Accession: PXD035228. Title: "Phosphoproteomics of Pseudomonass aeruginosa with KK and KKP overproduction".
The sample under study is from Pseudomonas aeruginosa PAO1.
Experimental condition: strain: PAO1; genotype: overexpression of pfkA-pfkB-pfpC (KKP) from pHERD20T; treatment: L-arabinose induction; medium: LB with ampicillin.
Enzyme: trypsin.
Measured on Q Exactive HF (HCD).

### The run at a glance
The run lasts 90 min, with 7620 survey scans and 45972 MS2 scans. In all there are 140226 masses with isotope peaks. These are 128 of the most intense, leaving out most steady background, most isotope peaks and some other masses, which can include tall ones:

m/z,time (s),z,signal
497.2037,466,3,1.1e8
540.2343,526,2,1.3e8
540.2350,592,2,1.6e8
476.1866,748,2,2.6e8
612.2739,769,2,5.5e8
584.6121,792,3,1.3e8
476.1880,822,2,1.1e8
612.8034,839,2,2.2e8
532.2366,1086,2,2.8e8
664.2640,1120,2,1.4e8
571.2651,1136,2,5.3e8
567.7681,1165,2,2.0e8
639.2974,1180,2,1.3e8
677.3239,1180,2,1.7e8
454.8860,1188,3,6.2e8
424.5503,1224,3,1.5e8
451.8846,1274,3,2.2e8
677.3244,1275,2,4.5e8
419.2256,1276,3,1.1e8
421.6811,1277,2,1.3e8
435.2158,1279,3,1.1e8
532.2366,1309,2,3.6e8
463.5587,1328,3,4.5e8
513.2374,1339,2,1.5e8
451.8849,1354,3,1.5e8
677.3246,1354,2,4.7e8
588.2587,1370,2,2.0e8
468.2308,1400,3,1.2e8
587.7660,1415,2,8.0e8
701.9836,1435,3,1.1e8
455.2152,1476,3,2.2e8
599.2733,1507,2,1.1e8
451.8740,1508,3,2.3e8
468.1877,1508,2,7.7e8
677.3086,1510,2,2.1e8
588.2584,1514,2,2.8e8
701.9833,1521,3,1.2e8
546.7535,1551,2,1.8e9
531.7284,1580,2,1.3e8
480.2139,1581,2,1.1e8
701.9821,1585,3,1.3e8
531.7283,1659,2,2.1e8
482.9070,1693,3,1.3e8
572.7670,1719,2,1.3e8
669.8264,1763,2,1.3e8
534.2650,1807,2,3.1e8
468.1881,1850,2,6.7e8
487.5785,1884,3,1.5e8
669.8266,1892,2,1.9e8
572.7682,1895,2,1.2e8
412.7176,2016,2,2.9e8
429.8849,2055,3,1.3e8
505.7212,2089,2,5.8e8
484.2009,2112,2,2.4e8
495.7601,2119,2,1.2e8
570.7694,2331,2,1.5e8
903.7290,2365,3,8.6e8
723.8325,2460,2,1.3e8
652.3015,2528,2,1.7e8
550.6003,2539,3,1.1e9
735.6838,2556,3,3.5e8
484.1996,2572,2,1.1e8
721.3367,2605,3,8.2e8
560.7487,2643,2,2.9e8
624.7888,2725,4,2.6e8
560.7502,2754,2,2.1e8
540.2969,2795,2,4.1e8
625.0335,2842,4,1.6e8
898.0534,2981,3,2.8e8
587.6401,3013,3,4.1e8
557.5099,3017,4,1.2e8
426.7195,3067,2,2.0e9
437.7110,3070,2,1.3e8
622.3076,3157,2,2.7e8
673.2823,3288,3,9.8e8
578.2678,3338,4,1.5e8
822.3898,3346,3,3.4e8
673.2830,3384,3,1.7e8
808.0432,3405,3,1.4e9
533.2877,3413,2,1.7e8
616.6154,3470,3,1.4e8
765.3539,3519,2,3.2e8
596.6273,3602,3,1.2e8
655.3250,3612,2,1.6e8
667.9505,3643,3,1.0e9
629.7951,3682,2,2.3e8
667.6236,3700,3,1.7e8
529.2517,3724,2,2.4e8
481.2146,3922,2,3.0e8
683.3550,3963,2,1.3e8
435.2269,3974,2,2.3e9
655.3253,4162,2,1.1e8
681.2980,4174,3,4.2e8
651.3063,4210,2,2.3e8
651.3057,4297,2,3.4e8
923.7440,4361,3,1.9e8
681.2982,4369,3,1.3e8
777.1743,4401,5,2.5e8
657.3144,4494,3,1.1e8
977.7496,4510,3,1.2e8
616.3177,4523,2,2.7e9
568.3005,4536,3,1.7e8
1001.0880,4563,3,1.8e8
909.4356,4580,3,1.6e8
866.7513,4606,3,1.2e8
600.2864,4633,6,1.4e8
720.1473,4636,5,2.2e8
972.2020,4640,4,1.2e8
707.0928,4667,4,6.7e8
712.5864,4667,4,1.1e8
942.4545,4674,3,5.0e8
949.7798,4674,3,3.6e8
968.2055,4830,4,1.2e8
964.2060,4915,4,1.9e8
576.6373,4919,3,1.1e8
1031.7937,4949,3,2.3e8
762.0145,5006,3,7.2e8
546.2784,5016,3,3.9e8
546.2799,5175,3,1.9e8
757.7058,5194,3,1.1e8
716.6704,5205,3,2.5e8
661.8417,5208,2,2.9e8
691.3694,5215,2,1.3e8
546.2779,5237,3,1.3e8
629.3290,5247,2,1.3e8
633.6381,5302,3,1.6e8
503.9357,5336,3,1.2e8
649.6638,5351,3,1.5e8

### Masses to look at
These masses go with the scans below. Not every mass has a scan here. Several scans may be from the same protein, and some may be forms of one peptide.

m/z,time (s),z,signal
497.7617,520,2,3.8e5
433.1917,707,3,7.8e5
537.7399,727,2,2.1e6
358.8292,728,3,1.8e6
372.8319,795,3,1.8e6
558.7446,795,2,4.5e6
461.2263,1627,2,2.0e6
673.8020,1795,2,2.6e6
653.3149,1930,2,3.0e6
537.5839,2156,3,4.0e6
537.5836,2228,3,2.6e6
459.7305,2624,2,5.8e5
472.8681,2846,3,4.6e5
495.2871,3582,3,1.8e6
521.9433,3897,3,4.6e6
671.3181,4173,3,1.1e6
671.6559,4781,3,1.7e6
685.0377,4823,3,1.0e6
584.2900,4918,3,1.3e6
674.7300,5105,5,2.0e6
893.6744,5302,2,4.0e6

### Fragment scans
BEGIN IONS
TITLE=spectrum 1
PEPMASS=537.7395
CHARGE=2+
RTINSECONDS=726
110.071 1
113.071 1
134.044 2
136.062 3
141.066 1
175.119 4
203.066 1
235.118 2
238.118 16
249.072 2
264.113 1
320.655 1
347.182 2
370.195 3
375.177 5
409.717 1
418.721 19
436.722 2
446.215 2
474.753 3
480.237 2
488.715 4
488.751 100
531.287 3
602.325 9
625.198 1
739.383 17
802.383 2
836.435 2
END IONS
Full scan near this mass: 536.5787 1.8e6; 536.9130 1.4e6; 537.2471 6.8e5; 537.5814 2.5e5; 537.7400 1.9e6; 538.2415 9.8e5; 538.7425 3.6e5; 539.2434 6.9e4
Fragment assignments: 175.119 (y1 +R); 531.287 (y4 +QVE); 602.325 (y5 +A); 739.383 (y6 +H); 370.195 (y6^2+); 836.435 (y7 +P); 418.721 (y7^2+); 409.717 (y7-H2O^2+); 141.066 (b2-H3PO4); 238.118 (b3-H3PO4); 375.177 (b4-H3PO4); 446.215 (b5-H3PO4); 802.383 (b8-H3PO4); 488.751 (p-H3PO4^2+); 235.118 (PH internal); 110.071 (imm(H))
Ranked matches:
1. S[Phospho]APHAQVER 99%
Protein: Succinylornithine transaminase/acetylornithine aminotransferase (aruC, O30508)

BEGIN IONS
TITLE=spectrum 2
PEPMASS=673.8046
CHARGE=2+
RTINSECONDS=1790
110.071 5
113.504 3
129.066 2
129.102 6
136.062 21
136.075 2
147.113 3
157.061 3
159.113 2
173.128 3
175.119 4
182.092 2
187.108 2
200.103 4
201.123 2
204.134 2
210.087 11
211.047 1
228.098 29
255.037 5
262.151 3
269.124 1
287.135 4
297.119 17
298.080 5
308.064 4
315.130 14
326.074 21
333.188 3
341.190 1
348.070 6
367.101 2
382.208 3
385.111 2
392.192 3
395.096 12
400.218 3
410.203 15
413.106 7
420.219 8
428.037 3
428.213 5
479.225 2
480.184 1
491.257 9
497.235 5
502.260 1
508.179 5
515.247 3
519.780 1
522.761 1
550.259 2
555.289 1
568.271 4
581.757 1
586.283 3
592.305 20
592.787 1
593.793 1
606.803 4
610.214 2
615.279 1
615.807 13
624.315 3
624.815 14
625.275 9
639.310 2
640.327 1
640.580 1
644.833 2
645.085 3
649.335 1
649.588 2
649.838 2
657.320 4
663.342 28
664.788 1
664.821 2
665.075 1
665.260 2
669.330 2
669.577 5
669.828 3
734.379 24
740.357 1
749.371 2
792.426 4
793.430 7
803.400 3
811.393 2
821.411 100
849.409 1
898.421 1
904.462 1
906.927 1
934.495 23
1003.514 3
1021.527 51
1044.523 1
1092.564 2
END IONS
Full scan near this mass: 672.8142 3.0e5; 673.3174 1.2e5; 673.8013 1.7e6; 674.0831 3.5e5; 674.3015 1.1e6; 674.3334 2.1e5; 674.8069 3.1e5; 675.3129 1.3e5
Fragment assignments: 175.119 (y1 +R); 262.151 (y2 +S); 333.188 (y3 +A); 420.219 (y4 +S); 491.257 (y5 +A); 592.305 (y6 +T); 663.342 (y7 +A); 734.379 (y8 +A); 821.411 (y9 +S); 934.495 (y10 +I); 1021.527 (y11 +S); 1092.564 (y12 +A); 255.037 (b2 +SS[Phospho]); 326.074 (b3 +A); 413.106 (b4 +S); 803.400 (y9-H2O); 1003.514 (y11-H2O); 502.260 (y11-H2O^2+); 157.061 (b2-H3PO4); 228.098 (b3-H3PO4); 308.064 (b3-H2O); 315.130 (b4-H3PO4); 395.096 (b4-H2O); 428.213 (b5-H3PO4); 508.179 (b5-H2O); 515.247 (b6-H3PO4); 586.283 (b7-H3PO4); 657.320 (b8-H3PO4); 298.080 (a3); 385.111 (a4); 624.815 (p-H3PO4^2+); 173.128 (SI-CO internal); 201.123 (SI internal)
Ranked matches:
1. SS[Phospho]ASISAATASASR 55%
2. S[Phospho]SASISAATASASR 40%
Positional isomers that this scan does not fully resolve.
Protein: Sulfate transport system permease protein CysW (cysW, Q9I6K9)

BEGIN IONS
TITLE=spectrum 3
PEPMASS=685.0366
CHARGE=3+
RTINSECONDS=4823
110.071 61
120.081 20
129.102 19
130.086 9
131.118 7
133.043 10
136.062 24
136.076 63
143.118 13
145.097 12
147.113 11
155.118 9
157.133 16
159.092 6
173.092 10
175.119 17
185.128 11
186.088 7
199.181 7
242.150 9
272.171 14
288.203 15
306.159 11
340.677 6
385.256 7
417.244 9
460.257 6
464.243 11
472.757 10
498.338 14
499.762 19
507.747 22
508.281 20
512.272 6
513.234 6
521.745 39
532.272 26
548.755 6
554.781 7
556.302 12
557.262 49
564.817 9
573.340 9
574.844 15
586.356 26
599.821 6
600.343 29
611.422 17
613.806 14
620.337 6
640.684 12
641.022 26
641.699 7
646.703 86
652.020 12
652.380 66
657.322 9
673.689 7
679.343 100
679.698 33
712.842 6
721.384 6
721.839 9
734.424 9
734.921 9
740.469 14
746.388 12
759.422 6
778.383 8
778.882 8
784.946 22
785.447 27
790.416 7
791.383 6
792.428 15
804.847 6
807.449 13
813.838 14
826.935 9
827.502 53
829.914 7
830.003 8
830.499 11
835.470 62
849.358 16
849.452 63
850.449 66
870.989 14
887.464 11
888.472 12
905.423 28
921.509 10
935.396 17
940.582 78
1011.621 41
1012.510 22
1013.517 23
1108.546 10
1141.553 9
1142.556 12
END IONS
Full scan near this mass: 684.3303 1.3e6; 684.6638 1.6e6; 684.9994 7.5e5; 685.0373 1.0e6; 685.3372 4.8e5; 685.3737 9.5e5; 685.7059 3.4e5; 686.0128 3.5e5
Fragment assignments: 175.119 (y1 +R); 288.203 (y2 +I); 417.244 (y3 +E); 532.272 (y4 +D); 679.343 (y5 +F); 792.428 (y6 +I); 849.452 (y7 +G); 1012.510 (y8 +Y); 1141.553 (y9 +E); 120.081 (imm(F)); 136.076 (imm(Y)); 850.449 (y7 isotope); 1013.517 (y8 isotope); 1142.556 (y9 isotope)
Ranked matches:
1. SRLQKIGQEYGIFDEIR at M+1 95%
Protein: Succinylornithine transaminase/acetylornithine aminotransferase (aruC, O30508)

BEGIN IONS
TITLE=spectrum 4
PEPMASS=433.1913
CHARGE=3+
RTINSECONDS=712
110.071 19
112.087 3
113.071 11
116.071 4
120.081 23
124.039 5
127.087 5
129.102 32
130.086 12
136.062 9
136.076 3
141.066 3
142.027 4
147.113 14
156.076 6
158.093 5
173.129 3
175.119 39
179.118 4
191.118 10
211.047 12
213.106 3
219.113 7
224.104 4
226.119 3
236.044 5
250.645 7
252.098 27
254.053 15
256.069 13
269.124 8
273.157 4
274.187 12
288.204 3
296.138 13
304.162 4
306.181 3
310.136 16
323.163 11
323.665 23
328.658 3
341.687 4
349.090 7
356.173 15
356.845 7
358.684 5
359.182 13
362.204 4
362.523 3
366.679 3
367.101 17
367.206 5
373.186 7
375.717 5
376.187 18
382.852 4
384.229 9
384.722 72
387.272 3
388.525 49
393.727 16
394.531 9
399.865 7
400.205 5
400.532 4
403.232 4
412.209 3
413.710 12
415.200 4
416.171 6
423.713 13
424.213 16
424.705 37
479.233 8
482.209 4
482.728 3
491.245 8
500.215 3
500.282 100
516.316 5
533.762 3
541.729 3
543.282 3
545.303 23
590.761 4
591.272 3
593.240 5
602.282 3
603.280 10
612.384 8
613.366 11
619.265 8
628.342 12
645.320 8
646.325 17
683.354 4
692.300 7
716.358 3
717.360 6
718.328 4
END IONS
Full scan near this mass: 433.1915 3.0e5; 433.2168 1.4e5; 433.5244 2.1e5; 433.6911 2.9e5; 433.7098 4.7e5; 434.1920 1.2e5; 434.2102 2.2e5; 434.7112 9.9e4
Fragment assignments: none made
Ranked matches: no confident match

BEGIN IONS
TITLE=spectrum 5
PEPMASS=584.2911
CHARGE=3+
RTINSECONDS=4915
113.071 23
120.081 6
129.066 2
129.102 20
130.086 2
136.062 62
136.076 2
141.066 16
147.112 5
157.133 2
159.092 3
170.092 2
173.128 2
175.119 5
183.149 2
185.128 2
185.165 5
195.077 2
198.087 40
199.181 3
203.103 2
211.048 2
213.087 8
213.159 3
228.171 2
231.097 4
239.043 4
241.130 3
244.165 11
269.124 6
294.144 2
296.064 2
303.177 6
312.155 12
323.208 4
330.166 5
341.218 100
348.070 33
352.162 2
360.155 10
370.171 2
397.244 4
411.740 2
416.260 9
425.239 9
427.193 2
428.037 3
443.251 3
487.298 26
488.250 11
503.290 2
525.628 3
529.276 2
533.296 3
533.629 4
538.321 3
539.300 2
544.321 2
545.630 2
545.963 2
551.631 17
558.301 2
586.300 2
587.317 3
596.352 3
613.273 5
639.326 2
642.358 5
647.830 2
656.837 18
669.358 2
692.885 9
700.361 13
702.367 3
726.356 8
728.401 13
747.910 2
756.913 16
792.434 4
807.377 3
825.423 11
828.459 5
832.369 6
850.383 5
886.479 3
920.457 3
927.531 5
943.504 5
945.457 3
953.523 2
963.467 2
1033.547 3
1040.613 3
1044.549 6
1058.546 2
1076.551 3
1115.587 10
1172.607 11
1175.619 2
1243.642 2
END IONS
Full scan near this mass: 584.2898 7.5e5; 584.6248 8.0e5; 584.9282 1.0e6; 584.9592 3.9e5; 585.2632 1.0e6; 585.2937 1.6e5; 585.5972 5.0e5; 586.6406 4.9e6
Fragment assignments: 147.112 (y1 +K); 244.165 (y2 +P); 341.218 (y3 +P); 700.361 (y6 +PFD); 828.459 (y7 +K); 927.531 (y8 +V); 1040.613 (y9 +L); 642.358 (y11^2+ +GW); 692.885 (y12^2+ +T); 728.401 (y13^2+ +A); 756.913 (y14^2+ +G); 792.434 (y15^2+ +A); 239.043 (b2 +S[Phospho]A); 296.064 (b3 +G); 129.102 (y1-H2O); 130.086 (y1-NH3); 323.208 (y3-H2O); 747.910 (y14-H2O^2+); 141.066 (b2-H3PO4); 198.087 (b3-H3PO4); 269.124 (b4-H3PO4); 370.171 (b5-H3PO4); 427.193 (b6-H3PO4); 613.273 (b7-H3PO4); 726.356 (b8-H3PO4); 825.423 (b9-H3PO4); 953.523 (b10-H3PO4); 656.837 (b13-H3PO4^2+); 211.048 (a2); 551.631 (p-H3PO4^3+); 129.066 (AG internal); 185.165 (LV-CO internal); 213.087 (DP internal); 213.159 (LV internal); 228.171 (VK internal); 360.155 (PFD internal); 488.250 (KPFD internal); 120.081 (imm(F)); 159.092 (imm(W))
Ranked matches:
1. S[Phospho]AGATGWLVKPFDPPK 99%
Protein: Probable two-component response regulator (PA0179, Q9I6V3)

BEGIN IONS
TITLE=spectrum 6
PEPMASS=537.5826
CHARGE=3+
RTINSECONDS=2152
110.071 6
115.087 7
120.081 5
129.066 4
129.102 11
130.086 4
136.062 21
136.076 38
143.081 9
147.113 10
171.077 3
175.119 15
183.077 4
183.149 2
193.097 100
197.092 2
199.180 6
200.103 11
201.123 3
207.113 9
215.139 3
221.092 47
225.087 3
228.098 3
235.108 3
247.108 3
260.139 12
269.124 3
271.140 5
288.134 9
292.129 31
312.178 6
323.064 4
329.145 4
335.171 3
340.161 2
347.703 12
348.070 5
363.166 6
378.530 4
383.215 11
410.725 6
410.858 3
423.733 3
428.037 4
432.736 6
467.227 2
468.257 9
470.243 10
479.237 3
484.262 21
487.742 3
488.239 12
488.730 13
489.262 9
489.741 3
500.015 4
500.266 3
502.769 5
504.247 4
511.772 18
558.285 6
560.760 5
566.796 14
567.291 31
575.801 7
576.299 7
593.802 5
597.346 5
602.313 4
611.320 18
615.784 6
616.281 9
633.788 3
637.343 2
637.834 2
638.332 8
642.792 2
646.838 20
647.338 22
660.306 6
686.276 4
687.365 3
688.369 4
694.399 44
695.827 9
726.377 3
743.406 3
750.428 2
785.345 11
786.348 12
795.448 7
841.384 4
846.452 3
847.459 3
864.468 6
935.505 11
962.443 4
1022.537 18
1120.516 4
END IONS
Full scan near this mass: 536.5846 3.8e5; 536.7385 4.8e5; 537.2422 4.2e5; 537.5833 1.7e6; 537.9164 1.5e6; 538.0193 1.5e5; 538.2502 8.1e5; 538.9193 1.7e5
Fragment assignments: 175.119 (y1 +R); 312.178 (y2 +H); 383.215 (y3 +A); 484.262 (y4 +T); 597.346 (y5 +L); 694.399 (y6 +P); 347.703 (y6^2+); 795.448 (y7 +T); 962.443 (y8 +S[Phospho]); 1120.516 (y10 +SA); 560.760 (y10^2+); 660.306 (y12^2+ +AQ); 695.827 (y13^2+ +A); 221.092 (b2 +GY); 292.129 (b3 +A); 363.166 (b4 +A); 864.468 (y8-H3PO4); 432.736 (y8-H3PO4^2+); 935.505 (y9-H3PO4); 468.257 (y9-H3PO4^2+); 1022.537 (y10-H3PO4); 511.772 (y10-H3PO4^2+); 575.801 (y11-H3PO4^2+); 615.784 (y11-H2O^2+); 616.281 (y11-NH3^2+); 611.320 (y12-H3PO4^2+); 646.838 (y13-H3PO4^2+); 193.097 (a2); 335.171 (a4); 115.087 (AA-CO internal); 143.081 (AA internal); 200.103 (AQ internal); 207.113 (YA-CO internal); 215.139 (LT internal); 235.108 (YA internal); 271.140 (AAQ internal); 110.071 (imm(H)); 136.076 (imm(Y)); 576.299 (y11-H3PO4^2+ isotope); 647.338 (y13-H3PO4^2+ isotope)
Ranked matches:
1. GYAAQSAS[Phospho]TPLTAHR 90%
2. GYAAQSAST[Phospho]PLTAHR 10%
Positional isomers that this scan does not fully resolve.
Protein: Probable alcohol dehydrogenase (Zn-dependent) (PA2275, Q9I1J9)

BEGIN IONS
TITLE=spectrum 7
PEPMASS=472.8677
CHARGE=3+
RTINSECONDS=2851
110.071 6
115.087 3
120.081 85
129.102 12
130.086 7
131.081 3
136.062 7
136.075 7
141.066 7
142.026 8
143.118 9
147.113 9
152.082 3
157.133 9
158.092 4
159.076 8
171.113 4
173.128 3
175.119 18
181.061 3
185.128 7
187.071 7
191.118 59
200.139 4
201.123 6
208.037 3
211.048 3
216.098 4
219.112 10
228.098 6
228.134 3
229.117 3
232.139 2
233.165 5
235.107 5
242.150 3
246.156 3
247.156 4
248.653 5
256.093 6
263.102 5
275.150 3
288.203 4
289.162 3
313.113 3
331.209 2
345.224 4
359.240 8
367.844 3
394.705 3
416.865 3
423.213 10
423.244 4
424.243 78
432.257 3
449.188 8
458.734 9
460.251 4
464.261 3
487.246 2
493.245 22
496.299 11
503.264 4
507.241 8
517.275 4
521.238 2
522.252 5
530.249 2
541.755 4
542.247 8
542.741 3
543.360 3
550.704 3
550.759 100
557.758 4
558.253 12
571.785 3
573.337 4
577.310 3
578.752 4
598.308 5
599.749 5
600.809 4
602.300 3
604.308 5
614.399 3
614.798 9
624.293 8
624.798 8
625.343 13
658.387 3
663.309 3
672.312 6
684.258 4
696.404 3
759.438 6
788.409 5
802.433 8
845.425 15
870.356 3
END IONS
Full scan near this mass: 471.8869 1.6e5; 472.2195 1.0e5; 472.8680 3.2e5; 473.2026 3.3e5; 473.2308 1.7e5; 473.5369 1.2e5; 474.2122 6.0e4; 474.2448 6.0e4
Fragment assignments: 175.119 (y1 +R); 288.203 (y2 +L); 359.240 (y3 +A); 496.299 (y4 +H); 248.653 (y4^2+); 625.343 (y5 +E); 788.409 (y6 +Y); 394.705 (y6^2+); 845.425 (y7 +G); 423.213 (y7^2+); 458.734 (y8^2+ +A); 599.749 (y10^2+ +DS[Phospho]); 449.188 (y11^3+ +F); 219.112 (b2 +AF); 158.092 (y1-NH3); 493.245 (y9-H3PO4^2+); 550.759 (y10-H3PO4^2+); 624.293 (y11-H3PO4^2+); 191.118 (a2); 157.133 (AL-CO internal); 185.128 (AL internal); 235.107 (FD-CO internal); 263.102 (FD internal); 110.071 (imm(H)); 120.081 (imm(F)); 136.075 (imm(Y)); 624.798 (y11-H3PO4^2+ isotope)
Ranked matches:
1. AFDS[Phospho]AGYEHALR 99%
Protein: Uncharacterized protein (PA5269, Q9HTT1)

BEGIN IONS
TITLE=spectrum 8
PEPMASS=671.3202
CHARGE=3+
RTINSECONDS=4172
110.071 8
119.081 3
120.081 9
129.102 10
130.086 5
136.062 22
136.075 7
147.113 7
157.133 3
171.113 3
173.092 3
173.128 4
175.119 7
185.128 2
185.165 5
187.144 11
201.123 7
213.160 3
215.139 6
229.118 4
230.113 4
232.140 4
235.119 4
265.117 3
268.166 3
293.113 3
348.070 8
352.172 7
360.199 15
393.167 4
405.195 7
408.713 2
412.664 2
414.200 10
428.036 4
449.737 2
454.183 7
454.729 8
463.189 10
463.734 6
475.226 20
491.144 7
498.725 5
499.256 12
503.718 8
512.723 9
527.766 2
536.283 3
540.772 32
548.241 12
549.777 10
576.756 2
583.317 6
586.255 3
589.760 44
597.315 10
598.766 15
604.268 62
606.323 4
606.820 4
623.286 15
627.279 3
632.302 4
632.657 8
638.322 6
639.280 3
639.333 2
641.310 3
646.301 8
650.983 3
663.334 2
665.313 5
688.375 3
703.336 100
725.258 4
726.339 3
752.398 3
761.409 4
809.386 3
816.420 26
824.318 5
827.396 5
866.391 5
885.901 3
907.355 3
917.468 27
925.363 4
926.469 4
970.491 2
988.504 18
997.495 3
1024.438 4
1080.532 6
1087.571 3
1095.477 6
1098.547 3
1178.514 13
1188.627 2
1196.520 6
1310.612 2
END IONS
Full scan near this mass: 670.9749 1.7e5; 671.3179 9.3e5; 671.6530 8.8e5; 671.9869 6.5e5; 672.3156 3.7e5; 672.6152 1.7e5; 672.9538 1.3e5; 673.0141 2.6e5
Fragment assignments: 175.119 (y1 +R); 232.140 (y2 +G); 360.199 (y3 +Q); 475.226 (y4 +D); 604.268 (y5 +E); 703.336 (y6 +V); 352.172 (y6^2+); 816.420 (y7 +I); 408.713 (y7^2+); 917.468 (y8 +T); 988.504 (y9 +A); 1087.571 (y10 +V); 1188.627 (y11 +T); 761.409 (y14^2+ +PHV); 491.144 (b3 +S[Phospho]WH); 725.258 (b5 +PH); 824.318 (b6 +V); 412.664 (b6^2+); 925.363 (b7 +T); 463.189 (b7^2+); 1024.438 (b8 +V); 512.723 (b8^2+); 1095.477 (b9 +A); 548.241 (b9^2+); 1196.520 (b10 +T); 598.766 (b10^2+); 586.255 (y5-H2O); 970.491 (y9-H2O); 752.398 (y14-H2O^2+); 393.167 (b3-H3PO4); 627.279 (b5-H3PO4); 827.396 (b7-H3PO4); 907.355 (b7-H2O); 414.200 (b7-H3PO4^2+); 454.183 (b7-H2O^2+); 926.469 (b8-H3PO4); 463.734 (b8-H3PO4^2+); 503.718 (b8-H2O^2+); 997.495 (b9-H3PO4); 499.256 (b9-H3PO4^2+); 1098.547 (b10-H3PO4); 1178.514 (b10-H2O); 549.777 (b10-H3PO4^2+); 589.760 (b10-H2O^2+); 606.323 (b11-H3PO4^2+); 646.301 (b11-H2O^2+); 665.313 (p-H2O^3+); 171.113 (VA internal); 173.092 (AT internal); 173.128 (VT-CO internal); 185.165 (IV-CO internal); 187.144 (TI-CO internal); 201.123 (VT internal); 213.160 (IV internal); 215.139 (TI internal); 229.118 (VE internal); 235.119 (HP internal); 110.071 (imm(H)); 606.820 (b11-H3PO4^2+ isotope)
Ranked matches:
1. S[Phospho]WHPHVTVATIVEDQGR 99%
Protein: Phosphatase NudJ (nudJ, Q9I0L3)

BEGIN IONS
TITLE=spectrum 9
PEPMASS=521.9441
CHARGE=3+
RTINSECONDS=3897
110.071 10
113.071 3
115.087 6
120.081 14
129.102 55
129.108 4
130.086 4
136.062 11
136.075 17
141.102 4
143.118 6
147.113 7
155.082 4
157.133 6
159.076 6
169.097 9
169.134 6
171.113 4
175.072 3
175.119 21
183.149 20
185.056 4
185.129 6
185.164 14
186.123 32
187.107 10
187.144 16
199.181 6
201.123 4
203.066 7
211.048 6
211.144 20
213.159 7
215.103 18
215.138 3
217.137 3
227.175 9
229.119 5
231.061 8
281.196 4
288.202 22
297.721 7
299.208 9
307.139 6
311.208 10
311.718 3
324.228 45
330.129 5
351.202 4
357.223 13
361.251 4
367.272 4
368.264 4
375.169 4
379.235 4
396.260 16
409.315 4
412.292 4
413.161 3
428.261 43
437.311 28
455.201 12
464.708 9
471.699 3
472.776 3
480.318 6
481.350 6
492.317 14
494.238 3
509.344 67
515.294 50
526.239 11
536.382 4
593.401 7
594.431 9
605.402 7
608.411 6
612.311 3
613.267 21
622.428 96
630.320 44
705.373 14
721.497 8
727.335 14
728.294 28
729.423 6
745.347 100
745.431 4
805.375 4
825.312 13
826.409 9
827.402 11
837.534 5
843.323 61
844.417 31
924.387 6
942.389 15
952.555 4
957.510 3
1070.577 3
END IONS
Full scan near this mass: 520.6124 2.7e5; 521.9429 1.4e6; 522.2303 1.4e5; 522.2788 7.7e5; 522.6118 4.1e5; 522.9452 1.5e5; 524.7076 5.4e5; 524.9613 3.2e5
Fragment assignments: 175.119 (y1 +R); 288.202 (y2 +I); 455.201 (y3 +S[Phospho]); 526.239 (y4 +A); 613.267 (y5 +S); 307.139 (y5^2+); 728.294 (y6 +D); 843.323 (y7 +D); 942.389 (y8 +V); 471.699 (y8^2+); 186.123 (b2 +GK); 396.260 (b4 +PI); 509.344 (b5 +L); 622.428 (b6 +I); 311.718 (b6^2+); 721.497 (b7 +V); 361.251 (b7^2+); 357.223 (y3-H3PO4); 428.261 (y4-H3PO4); 515.294 (y5-H3PO4); 630.320 (y6-H3PO4); 745.347 (y7-H3PO4); 825.312 (y7-H2O); 413.161 (y7-H2O^2+); 844.417 (y8-H3PO4); 924.387 (y8-H2O); 1070.577 (y10-H3PO4); 169.097 (b2-NH3); 379.235 (b4-NH3); 492.317 (b5-NH3); 605.402 (b6-NH3); 368.264 (a4); 481.350 (a5); 594.431 (a6); 159.076 (SA internal); 175.072 (DS-CO internal); 183.149 (PI-CO internal); 185.056 (DS-H2O internal); 185.164 (IV-CO internal); 187.107 (VD-CO internal); 199.181 (IL-CO internal); 203.066 (DS internal); 211.144 (PI internal); 213.159 (IV internal); 215.103 (VD internal); 227.175 (IL internal); 231.061 (DD internal); 324.228 (PIL internal); 330.129 (VDD internal); 437.311 (PILI internal); 536.382 (PILIV internal)
Ranked matches:
1. GKPILIVDDSAS[Phospho]IR 98%
Protein: Probable two-component response regulator (PA0179, Q9I6V3)

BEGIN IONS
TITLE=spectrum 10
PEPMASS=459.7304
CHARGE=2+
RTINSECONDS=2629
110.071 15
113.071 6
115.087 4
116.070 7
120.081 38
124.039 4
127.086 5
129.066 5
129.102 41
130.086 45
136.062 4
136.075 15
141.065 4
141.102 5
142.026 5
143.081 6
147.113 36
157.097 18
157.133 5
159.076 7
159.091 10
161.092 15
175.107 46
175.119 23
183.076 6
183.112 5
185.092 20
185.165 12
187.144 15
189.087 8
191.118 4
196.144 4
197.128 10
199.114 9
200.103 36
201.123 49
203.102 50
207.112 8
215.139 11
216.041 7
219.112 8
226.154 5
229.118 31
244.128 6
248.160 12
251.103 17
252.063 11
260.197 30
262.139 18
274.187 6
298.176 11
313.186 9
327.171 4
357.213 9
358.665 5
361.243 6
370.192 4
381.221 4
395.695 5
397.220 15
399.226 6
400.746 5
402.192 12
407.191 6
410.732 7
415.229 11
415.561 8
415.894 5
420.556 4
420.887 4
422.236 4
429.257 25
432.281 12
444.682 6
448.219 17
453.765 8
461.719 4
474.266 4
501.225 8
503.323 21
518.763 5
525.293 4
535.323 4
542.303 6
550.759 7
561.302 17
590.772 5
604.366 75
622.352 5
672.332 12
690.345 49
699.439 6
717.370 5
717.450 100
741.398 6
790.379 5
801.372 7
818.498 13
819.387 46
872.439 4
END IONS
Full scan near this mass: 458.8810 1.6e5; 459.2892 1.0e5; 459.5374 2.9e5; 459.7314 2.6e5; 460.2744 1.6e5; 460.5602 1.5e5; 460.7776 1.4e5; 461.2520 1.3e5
Fragment assignments: 147.113 (y1 +K); 262.139 (y2 +D); 448.219 (y3 +W); 561.302 (y4 +L); 690.345 (y5 +E); 819.387 (y6 +E); 229.118 (b2 +VE); 129.102 (y1-H2O); 130.086 (y1-NH3); 244.128 (y2-H2O); 672.332 (y5-H2O); 801.372 (y6-H2O); 201.123 (a2); 159.091 (imm(W))
Ranked matches:
1. VEELWDK 99%
Protein: Enoyl-[acyl-carrier-protein] reductase [NADH] (fabV, Q9HZP8)

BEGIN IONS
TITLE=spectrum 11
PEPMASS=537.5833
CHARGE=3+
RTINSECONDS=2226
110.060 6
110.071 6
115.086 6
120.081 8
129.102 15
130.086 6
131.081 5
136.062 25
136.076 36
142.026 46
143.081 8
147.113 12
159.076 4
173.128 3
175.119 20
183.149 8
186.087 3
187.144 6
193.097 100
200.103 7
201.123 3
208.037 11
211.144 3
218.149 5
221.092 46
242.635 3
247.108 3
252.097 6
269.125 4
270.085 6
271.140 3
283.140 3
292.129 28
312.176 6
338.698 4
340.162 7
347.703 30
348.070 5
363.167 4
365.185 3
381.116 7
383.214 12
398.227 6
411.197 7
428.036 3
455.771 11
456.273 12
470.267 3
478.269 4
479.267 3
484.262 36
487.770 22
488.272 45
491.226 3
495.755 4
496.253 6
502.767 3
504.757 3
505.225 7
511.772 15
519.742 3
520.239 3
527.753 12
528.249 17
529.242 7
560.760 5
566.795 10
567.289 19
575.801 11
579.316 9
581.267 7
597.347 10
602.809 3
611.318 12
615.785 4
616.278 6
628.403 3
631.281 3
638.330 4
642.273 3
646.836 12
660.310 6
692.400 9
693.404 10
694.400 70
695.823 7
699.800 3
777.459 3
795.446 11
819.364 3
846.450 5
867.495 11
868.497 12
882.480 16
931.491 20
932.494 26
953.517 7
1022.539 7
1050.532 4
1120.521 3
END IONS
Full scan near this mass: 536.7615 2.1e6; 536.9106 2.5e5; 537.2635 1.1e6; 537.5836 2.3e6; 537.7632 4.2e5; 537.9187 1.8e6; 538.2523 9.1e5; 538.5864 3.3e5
The same precursor as scan 6. A modification may sit on another residue here, which would move the fragments between the two sites. Shared peaks include that scan's y5, y6, y6^2+, y7, y10, y10^2+, y12^2+ and y13^2+.
Fragment assignments: 175.119 (y1 +R); 312.176 (y2 +H); 383.214 (y3 +A); 484.262 (y4 +T); 242.635 (y4^2+); 597.347 (y5 +L); 694.400 (y6 +P); 347.703 (y6^2+); 795.446 (y7 +T); 398.227 (y7^2+); 882.480 (y8 +S); 953.517 (y9 +A); 1120.521 (y10 +S[Phospho]); 560.760 (y10^2+); 660.310 (y12^2+ +AQ); 695.823 (y13^2+ +A); 221.092 (b2 +GY); 292.129 (b3 +A); 363.167 (b4 +A); 491.226 (b5 +Q); 338.698 (y6-H2O^2+); 1022.539 (y10-H3PO4); 511.772 (y10-H3PO4^2+); 575.801 (y11-H3PO4^2+); 615.785 (y11-H2O^2+); 616.278 (y11-NH3^2+); 611.318 (y12-H3PO4^2+); 646.836 (y13-H3PO4^2+); 631.281 (b7-H3PO4); 819.364 (b9-H3PO4); 193.097 (a2); 115.086 (AA-CO internal); 131.081 (AS-CO internal); 143.081 (AA internal); 159.076 (AS internal); 183.149 (PL-CO internal); 200.103 (AQ internal); 211.144 (PL internal); 271.140 (AAQ internal); 110.071 (imm(H)); 136.076 (imm(Y))
Ranked matches:
1. GYAAQS[Phospho]ASTPLTAHR 99%
Protein: Probable alcohol dehydrogenase (Zn-dependent) (PA2275, Q9I1J9)

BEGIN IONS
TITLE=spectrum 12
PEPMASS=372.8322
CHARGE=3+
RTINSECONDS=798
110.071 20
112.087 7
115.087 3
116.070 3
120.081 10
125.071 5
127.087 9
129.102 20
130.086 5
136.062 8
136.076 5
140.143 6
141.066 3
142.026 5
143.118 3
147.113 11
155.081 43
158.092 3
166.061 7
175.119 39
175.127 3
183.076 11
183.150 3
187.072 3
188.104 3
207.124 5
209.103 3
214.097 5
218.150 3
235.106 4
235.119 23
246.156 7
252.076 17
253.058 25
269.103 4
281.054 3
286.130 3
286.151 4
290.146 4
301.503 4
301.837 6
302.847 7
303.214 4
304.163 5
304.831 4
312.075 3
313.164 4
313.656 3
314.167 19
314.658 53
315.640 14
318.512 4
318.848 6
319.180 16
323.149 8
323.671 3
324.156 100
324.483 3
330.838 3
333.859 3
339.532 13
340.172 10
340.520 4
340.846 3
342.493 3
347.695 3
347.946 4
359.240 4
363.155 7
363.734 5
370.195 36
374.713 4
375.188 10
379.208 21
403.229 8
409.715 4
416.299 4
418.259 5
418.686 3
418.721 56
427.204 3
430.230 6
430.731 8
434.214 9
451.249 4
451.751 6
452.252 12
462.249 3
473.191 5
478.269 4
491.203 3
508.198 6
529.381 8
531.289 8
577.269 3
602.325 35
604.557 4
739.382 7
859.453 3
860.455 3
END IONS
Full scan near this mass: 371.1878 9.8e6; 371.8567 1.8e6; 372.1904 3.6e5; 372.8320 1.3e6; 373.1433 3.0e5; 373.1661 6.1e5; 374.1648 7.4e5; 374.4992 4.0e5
Relative to scan 1, this peptide measures about 42.01 Da heavier. The peaks in common include that scan's y1, y4, y5, y6, y6^2+ and y7^2+.
Fragment assignments: 175.119 (y1 +R); 304.163 (y2 +E); 403.229 (y3 +V); 531.289 (y4 +Q); 602.325 (y5 +A); 739.382 (y6 +H); 370.195 (y6^2+); 418.721 (y7^2+ +P); 281.054 (b2 +[Acetyl]-S[Phospho]A); 158.092 (y1-NH3); 286.151 (y2-H2O); 409.715 (y7-H2O^2+); 183.076 (b2-H3PO4); 253.058 (a2); 340.172 (p-H3PO4^3+); 434.214 (PHAQ internal); 110.071 (imm(H)); 112.087 (imm(R-NH3))
Ranked matches:
1. [Acetyl]-S[Phospho]APHAQVER 99%
Protein: Succinylornithine transaminase/acetylornithine aminotransferase (aruC, O30508)

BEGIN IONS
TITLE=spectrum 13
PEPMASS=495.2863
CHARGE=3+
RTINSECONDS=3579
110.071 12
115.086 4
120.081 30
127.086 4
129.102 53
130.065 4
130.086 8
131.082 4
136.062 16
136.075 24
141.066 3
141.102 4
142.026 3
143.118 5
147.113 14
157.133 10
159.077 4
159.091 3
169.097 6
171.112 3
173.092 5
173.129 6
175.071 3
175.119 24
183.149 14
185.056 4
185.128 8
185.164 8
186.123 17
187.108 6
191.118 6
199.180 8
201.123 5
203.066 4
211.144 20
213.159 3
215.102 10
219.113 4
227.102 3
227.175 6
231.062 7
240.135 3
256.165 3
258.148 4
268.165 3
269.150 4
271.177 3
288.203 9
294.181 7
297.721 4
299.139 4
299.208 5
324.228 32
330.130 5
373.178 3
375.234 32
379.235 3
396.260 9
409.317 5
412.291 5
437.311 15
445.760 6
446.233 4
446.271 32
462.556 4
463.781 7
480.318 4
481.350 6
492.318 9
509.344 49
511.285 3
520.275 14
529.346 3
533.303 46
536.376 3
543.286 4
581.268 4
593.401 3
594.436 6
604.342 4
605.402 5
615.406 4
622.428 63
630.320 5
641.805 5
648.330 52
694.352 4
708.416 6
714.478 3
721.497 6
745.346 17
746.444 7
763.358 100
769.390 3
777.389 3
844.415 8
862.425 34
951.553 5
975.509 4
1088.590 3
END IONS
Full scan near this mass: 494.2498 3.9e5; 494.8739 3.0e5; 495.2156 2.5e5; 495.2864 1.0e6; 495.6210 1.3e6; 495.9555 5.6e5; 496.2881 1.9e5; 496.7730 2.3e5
Against scan 9, the neutral mass is about 79.97 Da lighter. Recurring here: that scan's b2, b4, b5, b6, b7, y1 and y2. Moved by the same mass: scan 9's y3 to 375.234, y4 to 446.271, y5 to 533.303, y6 to 648.330, y7 to 763.358.
Fragment assignments: 175.119 (y1 +R); 288.203 (y2 +I); 375.234 (y3 +S); 446.271 (y4 +A); 533.303 (y5 +S); 648.330 (y6 +D); 763.358 (y7 +D); 862.425 (y8 +V); 975.509 (y9 +I); 1088.590 (y10 +L); 186.123 (b2 +GK); 396.260 (b4 +PI); 509.344 (b5 +L); 622.428 (b6 +I); 721.497 (b7 +V); 951.553 (b9 +DD); 271.177 (y2-NH3); 258.148 (y5-H2O^2+); 630.320 (y6-H2O); 745.346 (y7-H2O); 373.178 (y7-H2O^2+); 844.415 (y8-H2O); 169.097 (b2-NH3); 379.235 (b4-NH3); 492.318 (b5-NH3); 605.402 (b6-NH3); 511.285 (b10-NH3^2+); 481.350 (a5); 594.436 (a6); 131.082 (SA-CO internal); 141.066 (SA-H2O internal); 159.077 (SA internal); 173.129 (SI-CO internal); 175.071 (DS-CO internal); 183.149 (PI-CO internal); 185.056 (DS-H2O internal); 185.164 (IV-CO internal); 187.108 (VD-CO internal); 199.180 (IL-CO internal); 201.123 (SI internal); 203.066 (DS internal); 211.144 (PI internal); 213.159 (IV internal); 215.102 (VD internal); 227.175 (IL internal); 231.062 (DD internal); 324.228 (PIL internal); 330.130 (VDD internal); 437.311 (PILI internal); 536.376 (PILIV internal)
Ranked matches:
1. GKPILIVDDSASIR 98%
Protein: Probable two-component response regulator (PA0179, Q9I6V3)

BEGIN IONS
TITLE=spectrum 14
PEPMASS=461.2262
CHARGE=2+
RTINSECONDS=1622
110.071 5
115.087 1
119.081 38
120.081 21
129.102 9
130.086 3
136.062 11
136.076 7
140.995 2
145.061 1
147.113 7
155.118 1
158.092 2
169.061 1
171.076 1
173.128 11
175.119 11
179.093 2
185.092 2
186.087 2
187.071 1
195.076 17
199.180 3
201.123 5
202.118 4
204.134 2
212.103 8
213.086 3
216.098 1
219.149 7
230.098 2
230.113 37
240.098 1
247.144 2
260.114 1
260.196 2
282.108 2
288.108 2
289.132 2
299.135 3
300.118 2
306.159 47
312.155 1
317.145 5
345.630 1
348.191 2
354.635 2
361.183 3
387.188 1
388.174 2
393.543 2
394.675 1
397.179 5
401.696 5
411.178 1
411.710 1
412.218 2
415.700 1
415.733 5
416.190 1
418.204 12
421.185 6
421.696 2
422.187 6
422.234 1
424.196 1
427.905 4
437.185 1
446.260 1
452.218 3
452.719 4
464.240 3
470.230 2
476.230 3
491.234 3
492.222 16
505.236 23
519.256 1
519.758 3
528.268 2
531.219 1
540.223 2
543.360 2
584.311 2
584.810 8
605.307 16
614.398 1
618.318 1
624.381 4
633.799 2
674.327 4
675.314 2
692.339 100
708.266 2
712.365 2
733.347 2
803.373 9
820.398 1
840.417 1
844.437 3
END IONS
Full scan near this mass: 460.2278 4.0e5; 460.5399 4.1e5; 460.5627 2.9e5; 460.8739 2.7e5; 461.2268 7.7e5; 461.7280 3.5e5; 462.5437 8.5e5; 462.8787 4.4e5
Fragment assignments: 175.119 (y1 +R); 306.159 (y2 +M); 421.185 (y3 +D); 492.222 (y4 +A); 605.307 (y5 +L); 692.339 (y6 +S); 820.398 (y7 +Q); 230.113 (b2 +TQ); 317.145 (b3 +S); 158.092 (y1-NH3); 289.132 (y2-NH3); 674.327 (y6-H2O); 675.314 (y6-NH3); 803.373 (y7-NH3); 401.696 (y7-H2O^2+); 212.103 (b2-H2O); 213.086 (b2-NH3); 299.135 (b3-H2O); 300.118 (b3-NH3); 412.218 (b4-H2O); 202.118 (a2); 452.218 (p-H2O^2+); 173.128 (SL-CO internal); 187.071 (AD internal); 201.123 (SL internal); 216.098 (QS internal); 387.188 (SLAD internal)
Ranked matches:
1. TQSLADMR 99%
Protein: Pyridoxine/pyridoxamine 5'-phosphate oxidase (pdxH, Q9I4S5)

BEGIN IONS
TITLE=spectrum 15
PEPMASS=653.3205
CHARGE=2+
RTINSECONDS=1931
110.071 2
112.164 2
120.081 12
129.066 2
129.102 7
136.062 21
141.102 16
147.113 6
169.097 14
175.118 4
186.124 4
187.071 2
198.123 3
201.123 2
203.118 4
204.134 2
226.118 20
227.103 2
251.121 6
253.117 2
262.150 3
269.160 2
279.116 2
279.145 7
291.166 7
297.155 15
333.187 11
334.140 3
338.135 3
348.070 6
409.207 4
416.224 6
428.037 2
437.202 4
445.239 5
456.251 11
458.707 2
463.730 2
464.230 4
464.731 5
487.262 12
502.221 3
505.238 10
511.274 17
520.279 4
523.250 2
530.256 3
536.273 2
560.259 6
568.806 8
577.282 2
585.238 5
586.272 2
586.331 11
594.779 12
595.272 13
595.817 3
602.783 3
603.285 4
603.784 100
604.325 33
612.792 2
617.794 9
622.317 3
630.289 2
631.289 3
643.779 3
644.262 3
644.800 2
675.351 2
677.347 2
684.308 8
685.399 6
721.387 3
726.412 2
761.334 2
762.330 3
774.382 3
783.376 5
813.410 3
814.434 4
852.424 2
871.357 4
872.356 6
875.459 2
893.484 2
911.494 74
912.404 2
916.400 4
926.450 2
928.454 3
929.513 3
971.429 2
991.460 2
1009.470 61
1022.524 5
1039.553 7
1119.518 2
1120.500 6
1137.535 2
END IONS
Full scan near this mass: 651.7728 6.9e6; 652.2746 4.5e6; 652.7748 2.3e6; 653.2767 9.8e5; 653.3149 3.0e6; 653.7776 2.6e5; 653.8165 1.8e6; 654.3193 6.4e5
Fragment assignments: 175.118 (y1 +R); 262.150 (y2 +S); 333.187 (y3 +A); 585.238 (y5 +AT[Phospho]); 684.308 (y6 +V); 783.376 (y7 +V); 1009.470 (y9 +PE); 505.238 (y9^2+); 1137.535 (y10 +Q); 617.794 (y11^2+ +P); 169.097 (b2 +AP); 297.155 (b3 +Q); 523.250 (b5 +PE); 622.317 (b6 +V); 721.387 (b7 +V); 416.224 (y4-H3PO4); 487.262 (y5-H3PO4); 586.331 (y6-H3PO4); 334.140 (y6-NH3^2+); 685.399 (y7-H3PO4); 814.434 (y8-H3PO4); 911.494 (y9-H3PO4); 991.460 (y9-H2O); 456.251 (y9-H3PO4^2+); 1039.553 (y10-H3PO4); 1119.518 (y10-H2O); 1120.500 (y10-NH3); 520.279 (y10-H3PO4^2+); 560.259 (y10-H2O^2+); 568.806 (y11-H3PO4^2+); 279.145 (b3-H2O); 875.459 (b9-H3PO4); 141.102 (a2); 269.160 (a3); 604.325 (p-H3PO4^2+); 644.800 (p-NH3^2+); 198.123 (PQ-CO internal); 226.118 (PQ internal); 227.103 (PE internal)
Ranked matches:
1. APQPEVVAT[Phospho]ASR 90%
Protein: HTH cro/C1-type domain-containing protein (PA3804, Q9HXJ3)

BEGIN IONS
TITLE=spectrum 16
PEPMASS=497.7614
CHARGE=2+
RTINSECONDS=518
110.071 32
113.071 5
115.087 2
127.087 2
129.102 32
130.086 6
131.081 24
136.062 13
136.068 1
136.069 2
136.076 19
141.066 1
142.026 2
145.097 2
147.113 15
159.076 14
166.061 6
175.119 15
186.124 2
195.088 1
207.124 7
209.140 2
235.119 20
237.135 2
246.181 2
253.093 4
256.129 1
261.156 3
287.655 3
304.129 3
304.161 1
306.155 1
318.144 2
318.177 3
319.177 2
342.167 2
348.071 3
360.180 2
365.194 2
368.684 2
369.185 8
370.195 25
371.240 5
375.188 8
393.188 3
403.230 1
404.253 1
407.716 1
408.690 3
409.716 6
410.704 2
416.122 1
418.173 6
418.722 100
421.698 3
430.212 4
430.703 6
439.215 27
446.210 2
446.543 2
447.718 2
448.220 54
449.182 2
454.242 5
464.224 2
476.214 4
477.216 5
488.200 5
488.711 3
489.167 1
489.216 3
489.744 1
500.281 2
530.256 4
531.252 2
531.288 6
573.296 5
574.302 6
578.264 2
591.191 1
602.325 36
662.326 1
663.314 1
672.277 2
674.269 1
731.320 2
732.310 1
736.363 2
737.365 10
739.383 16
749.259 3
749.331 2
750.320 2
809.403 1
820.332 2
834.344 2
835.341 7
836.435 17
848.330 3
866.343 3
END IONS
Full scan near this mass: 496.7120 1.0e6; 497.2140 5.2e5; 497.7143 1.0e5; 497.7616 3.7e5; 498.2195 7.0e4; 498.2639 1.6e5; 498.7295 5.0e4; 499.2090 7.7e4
Compared with scan 1, this peptide measures about 79.96 Da lighter. Recurring here: scan 1's y1, y4, y5, y6, y6^2+, y7 and y7^2+.
Fragment assignments: 175.119 (y1 +R); 304.161 (y2 +E); 403.230 (y3 +V); 531.288 (y4 +Q); 602.325 (y5 +A); 739.383 (y6 +H); 370.195 (y6^2+); 836.435 (y7 +P); 418.722 (y7^2+); 454.242 (y8^2+ +A); 159.076 (b2 +SA); 256.129 (b3 +P); 393.188 (b4 +H); 464.224 (b5 +A); 410.704 (b8^2+ +QVE); 409.716 (y7-H2O^2+); 141.066 (b2-H2O); 446.210 (b5-H2O); 131.081 (a2); 365.194 (a4); 207.124 (PH-CO internal); 235.119 (PH internal); 306.155 (APH internal); 662.326 (PHAQVE internal); 110.071 (imm(H))
Ranked matches:
1. SAPHAQVER 90%
Protein: Succinylornithine transaminase/acetylornithine aminotransferase (aruC, O30508)

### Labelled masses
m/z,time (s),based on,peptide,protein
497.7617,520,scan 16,SAPHAQVER,aruC
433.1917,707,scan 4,unassigned,-
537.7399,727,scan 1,S[Phospho]APHAQVER,aruC
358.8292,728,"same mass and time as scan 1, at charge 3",S[Phospho]APHAQVER,aruC
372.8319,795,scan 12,[Acetyl]-S[Phospho]APHAQVER,aruC
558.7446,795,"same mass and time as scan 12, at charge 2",[Acetyl]-S[Phospho]APHAQVER,aruC
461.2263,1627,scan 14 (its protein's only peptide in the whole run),TQSLADMR,pdxH (rests on one peptide)
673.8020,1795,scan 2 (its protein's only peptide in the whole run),SS[Phospho]ASISAATASASR (site uncertain),cysW (rests on one peptide)
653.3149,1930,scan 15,APQPEVVAT[Phospho]ASR,HTH cro/C1-type domain-containing protein (Q9HXJ3)
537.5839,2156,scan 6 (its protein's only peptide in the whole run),GYAAQSAS[Phospho]TPLTAHR (site uncertain),Probable alcohol dehydrogenase (Zn-dependent) (Q9I1J9) (rests on one peptide)
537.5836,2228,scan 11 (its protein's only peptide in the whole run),GYAAQS[Phospho]ASTPLTAHR,Probable alcohol dehydrogenase (Zn-dependent) (Q9I1J9) (rests on one peptide)
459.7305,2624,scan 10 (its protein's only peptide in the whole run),VEELWDK,fabV (rests on one peptide)
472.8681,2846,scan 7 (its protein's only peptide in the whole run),AFDS[Phospho]AGYEHALR,Uncharacterized protein (Q9HTT1) (rests on one peptide)
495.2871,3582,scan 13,GKPILIVDDSASIR,Probable two-component response regulator (Q9I6V3)
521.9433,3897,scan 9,GKPILIVDDSAS[Phospho]IR,Probable two-component response regulator (Q9I6V3)
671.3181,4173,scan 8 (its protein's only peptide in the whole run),S[Phospho]WHPHVTVATIVEDQGR,nudJ (rests on one peptide)
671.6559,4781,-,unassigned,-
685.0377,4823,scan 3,SRLQKIGQEYGIFDEIR at M+1,aruC
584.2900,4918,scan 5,S[Phospho]AGATGWLVKPFDPPK,Probable two-component response regulator (Q9I6V3)
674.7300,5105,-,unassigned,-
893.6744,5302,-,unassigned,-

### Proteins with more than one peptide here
- Scans 1, 3, 12 and 16: 2 peptides of Succinylornithine transaminase/acetylornithine aminotransferase (aruC, O30508). These scans cover residues 2-10 and 320-336 of its 406 residues.
- Scans 5, 9 and 13: 2 peptides of Probable two-component response regulator (PA0179, Q9I6V3). These scans cover residues 2-15 and 96-111 of its 121 residues.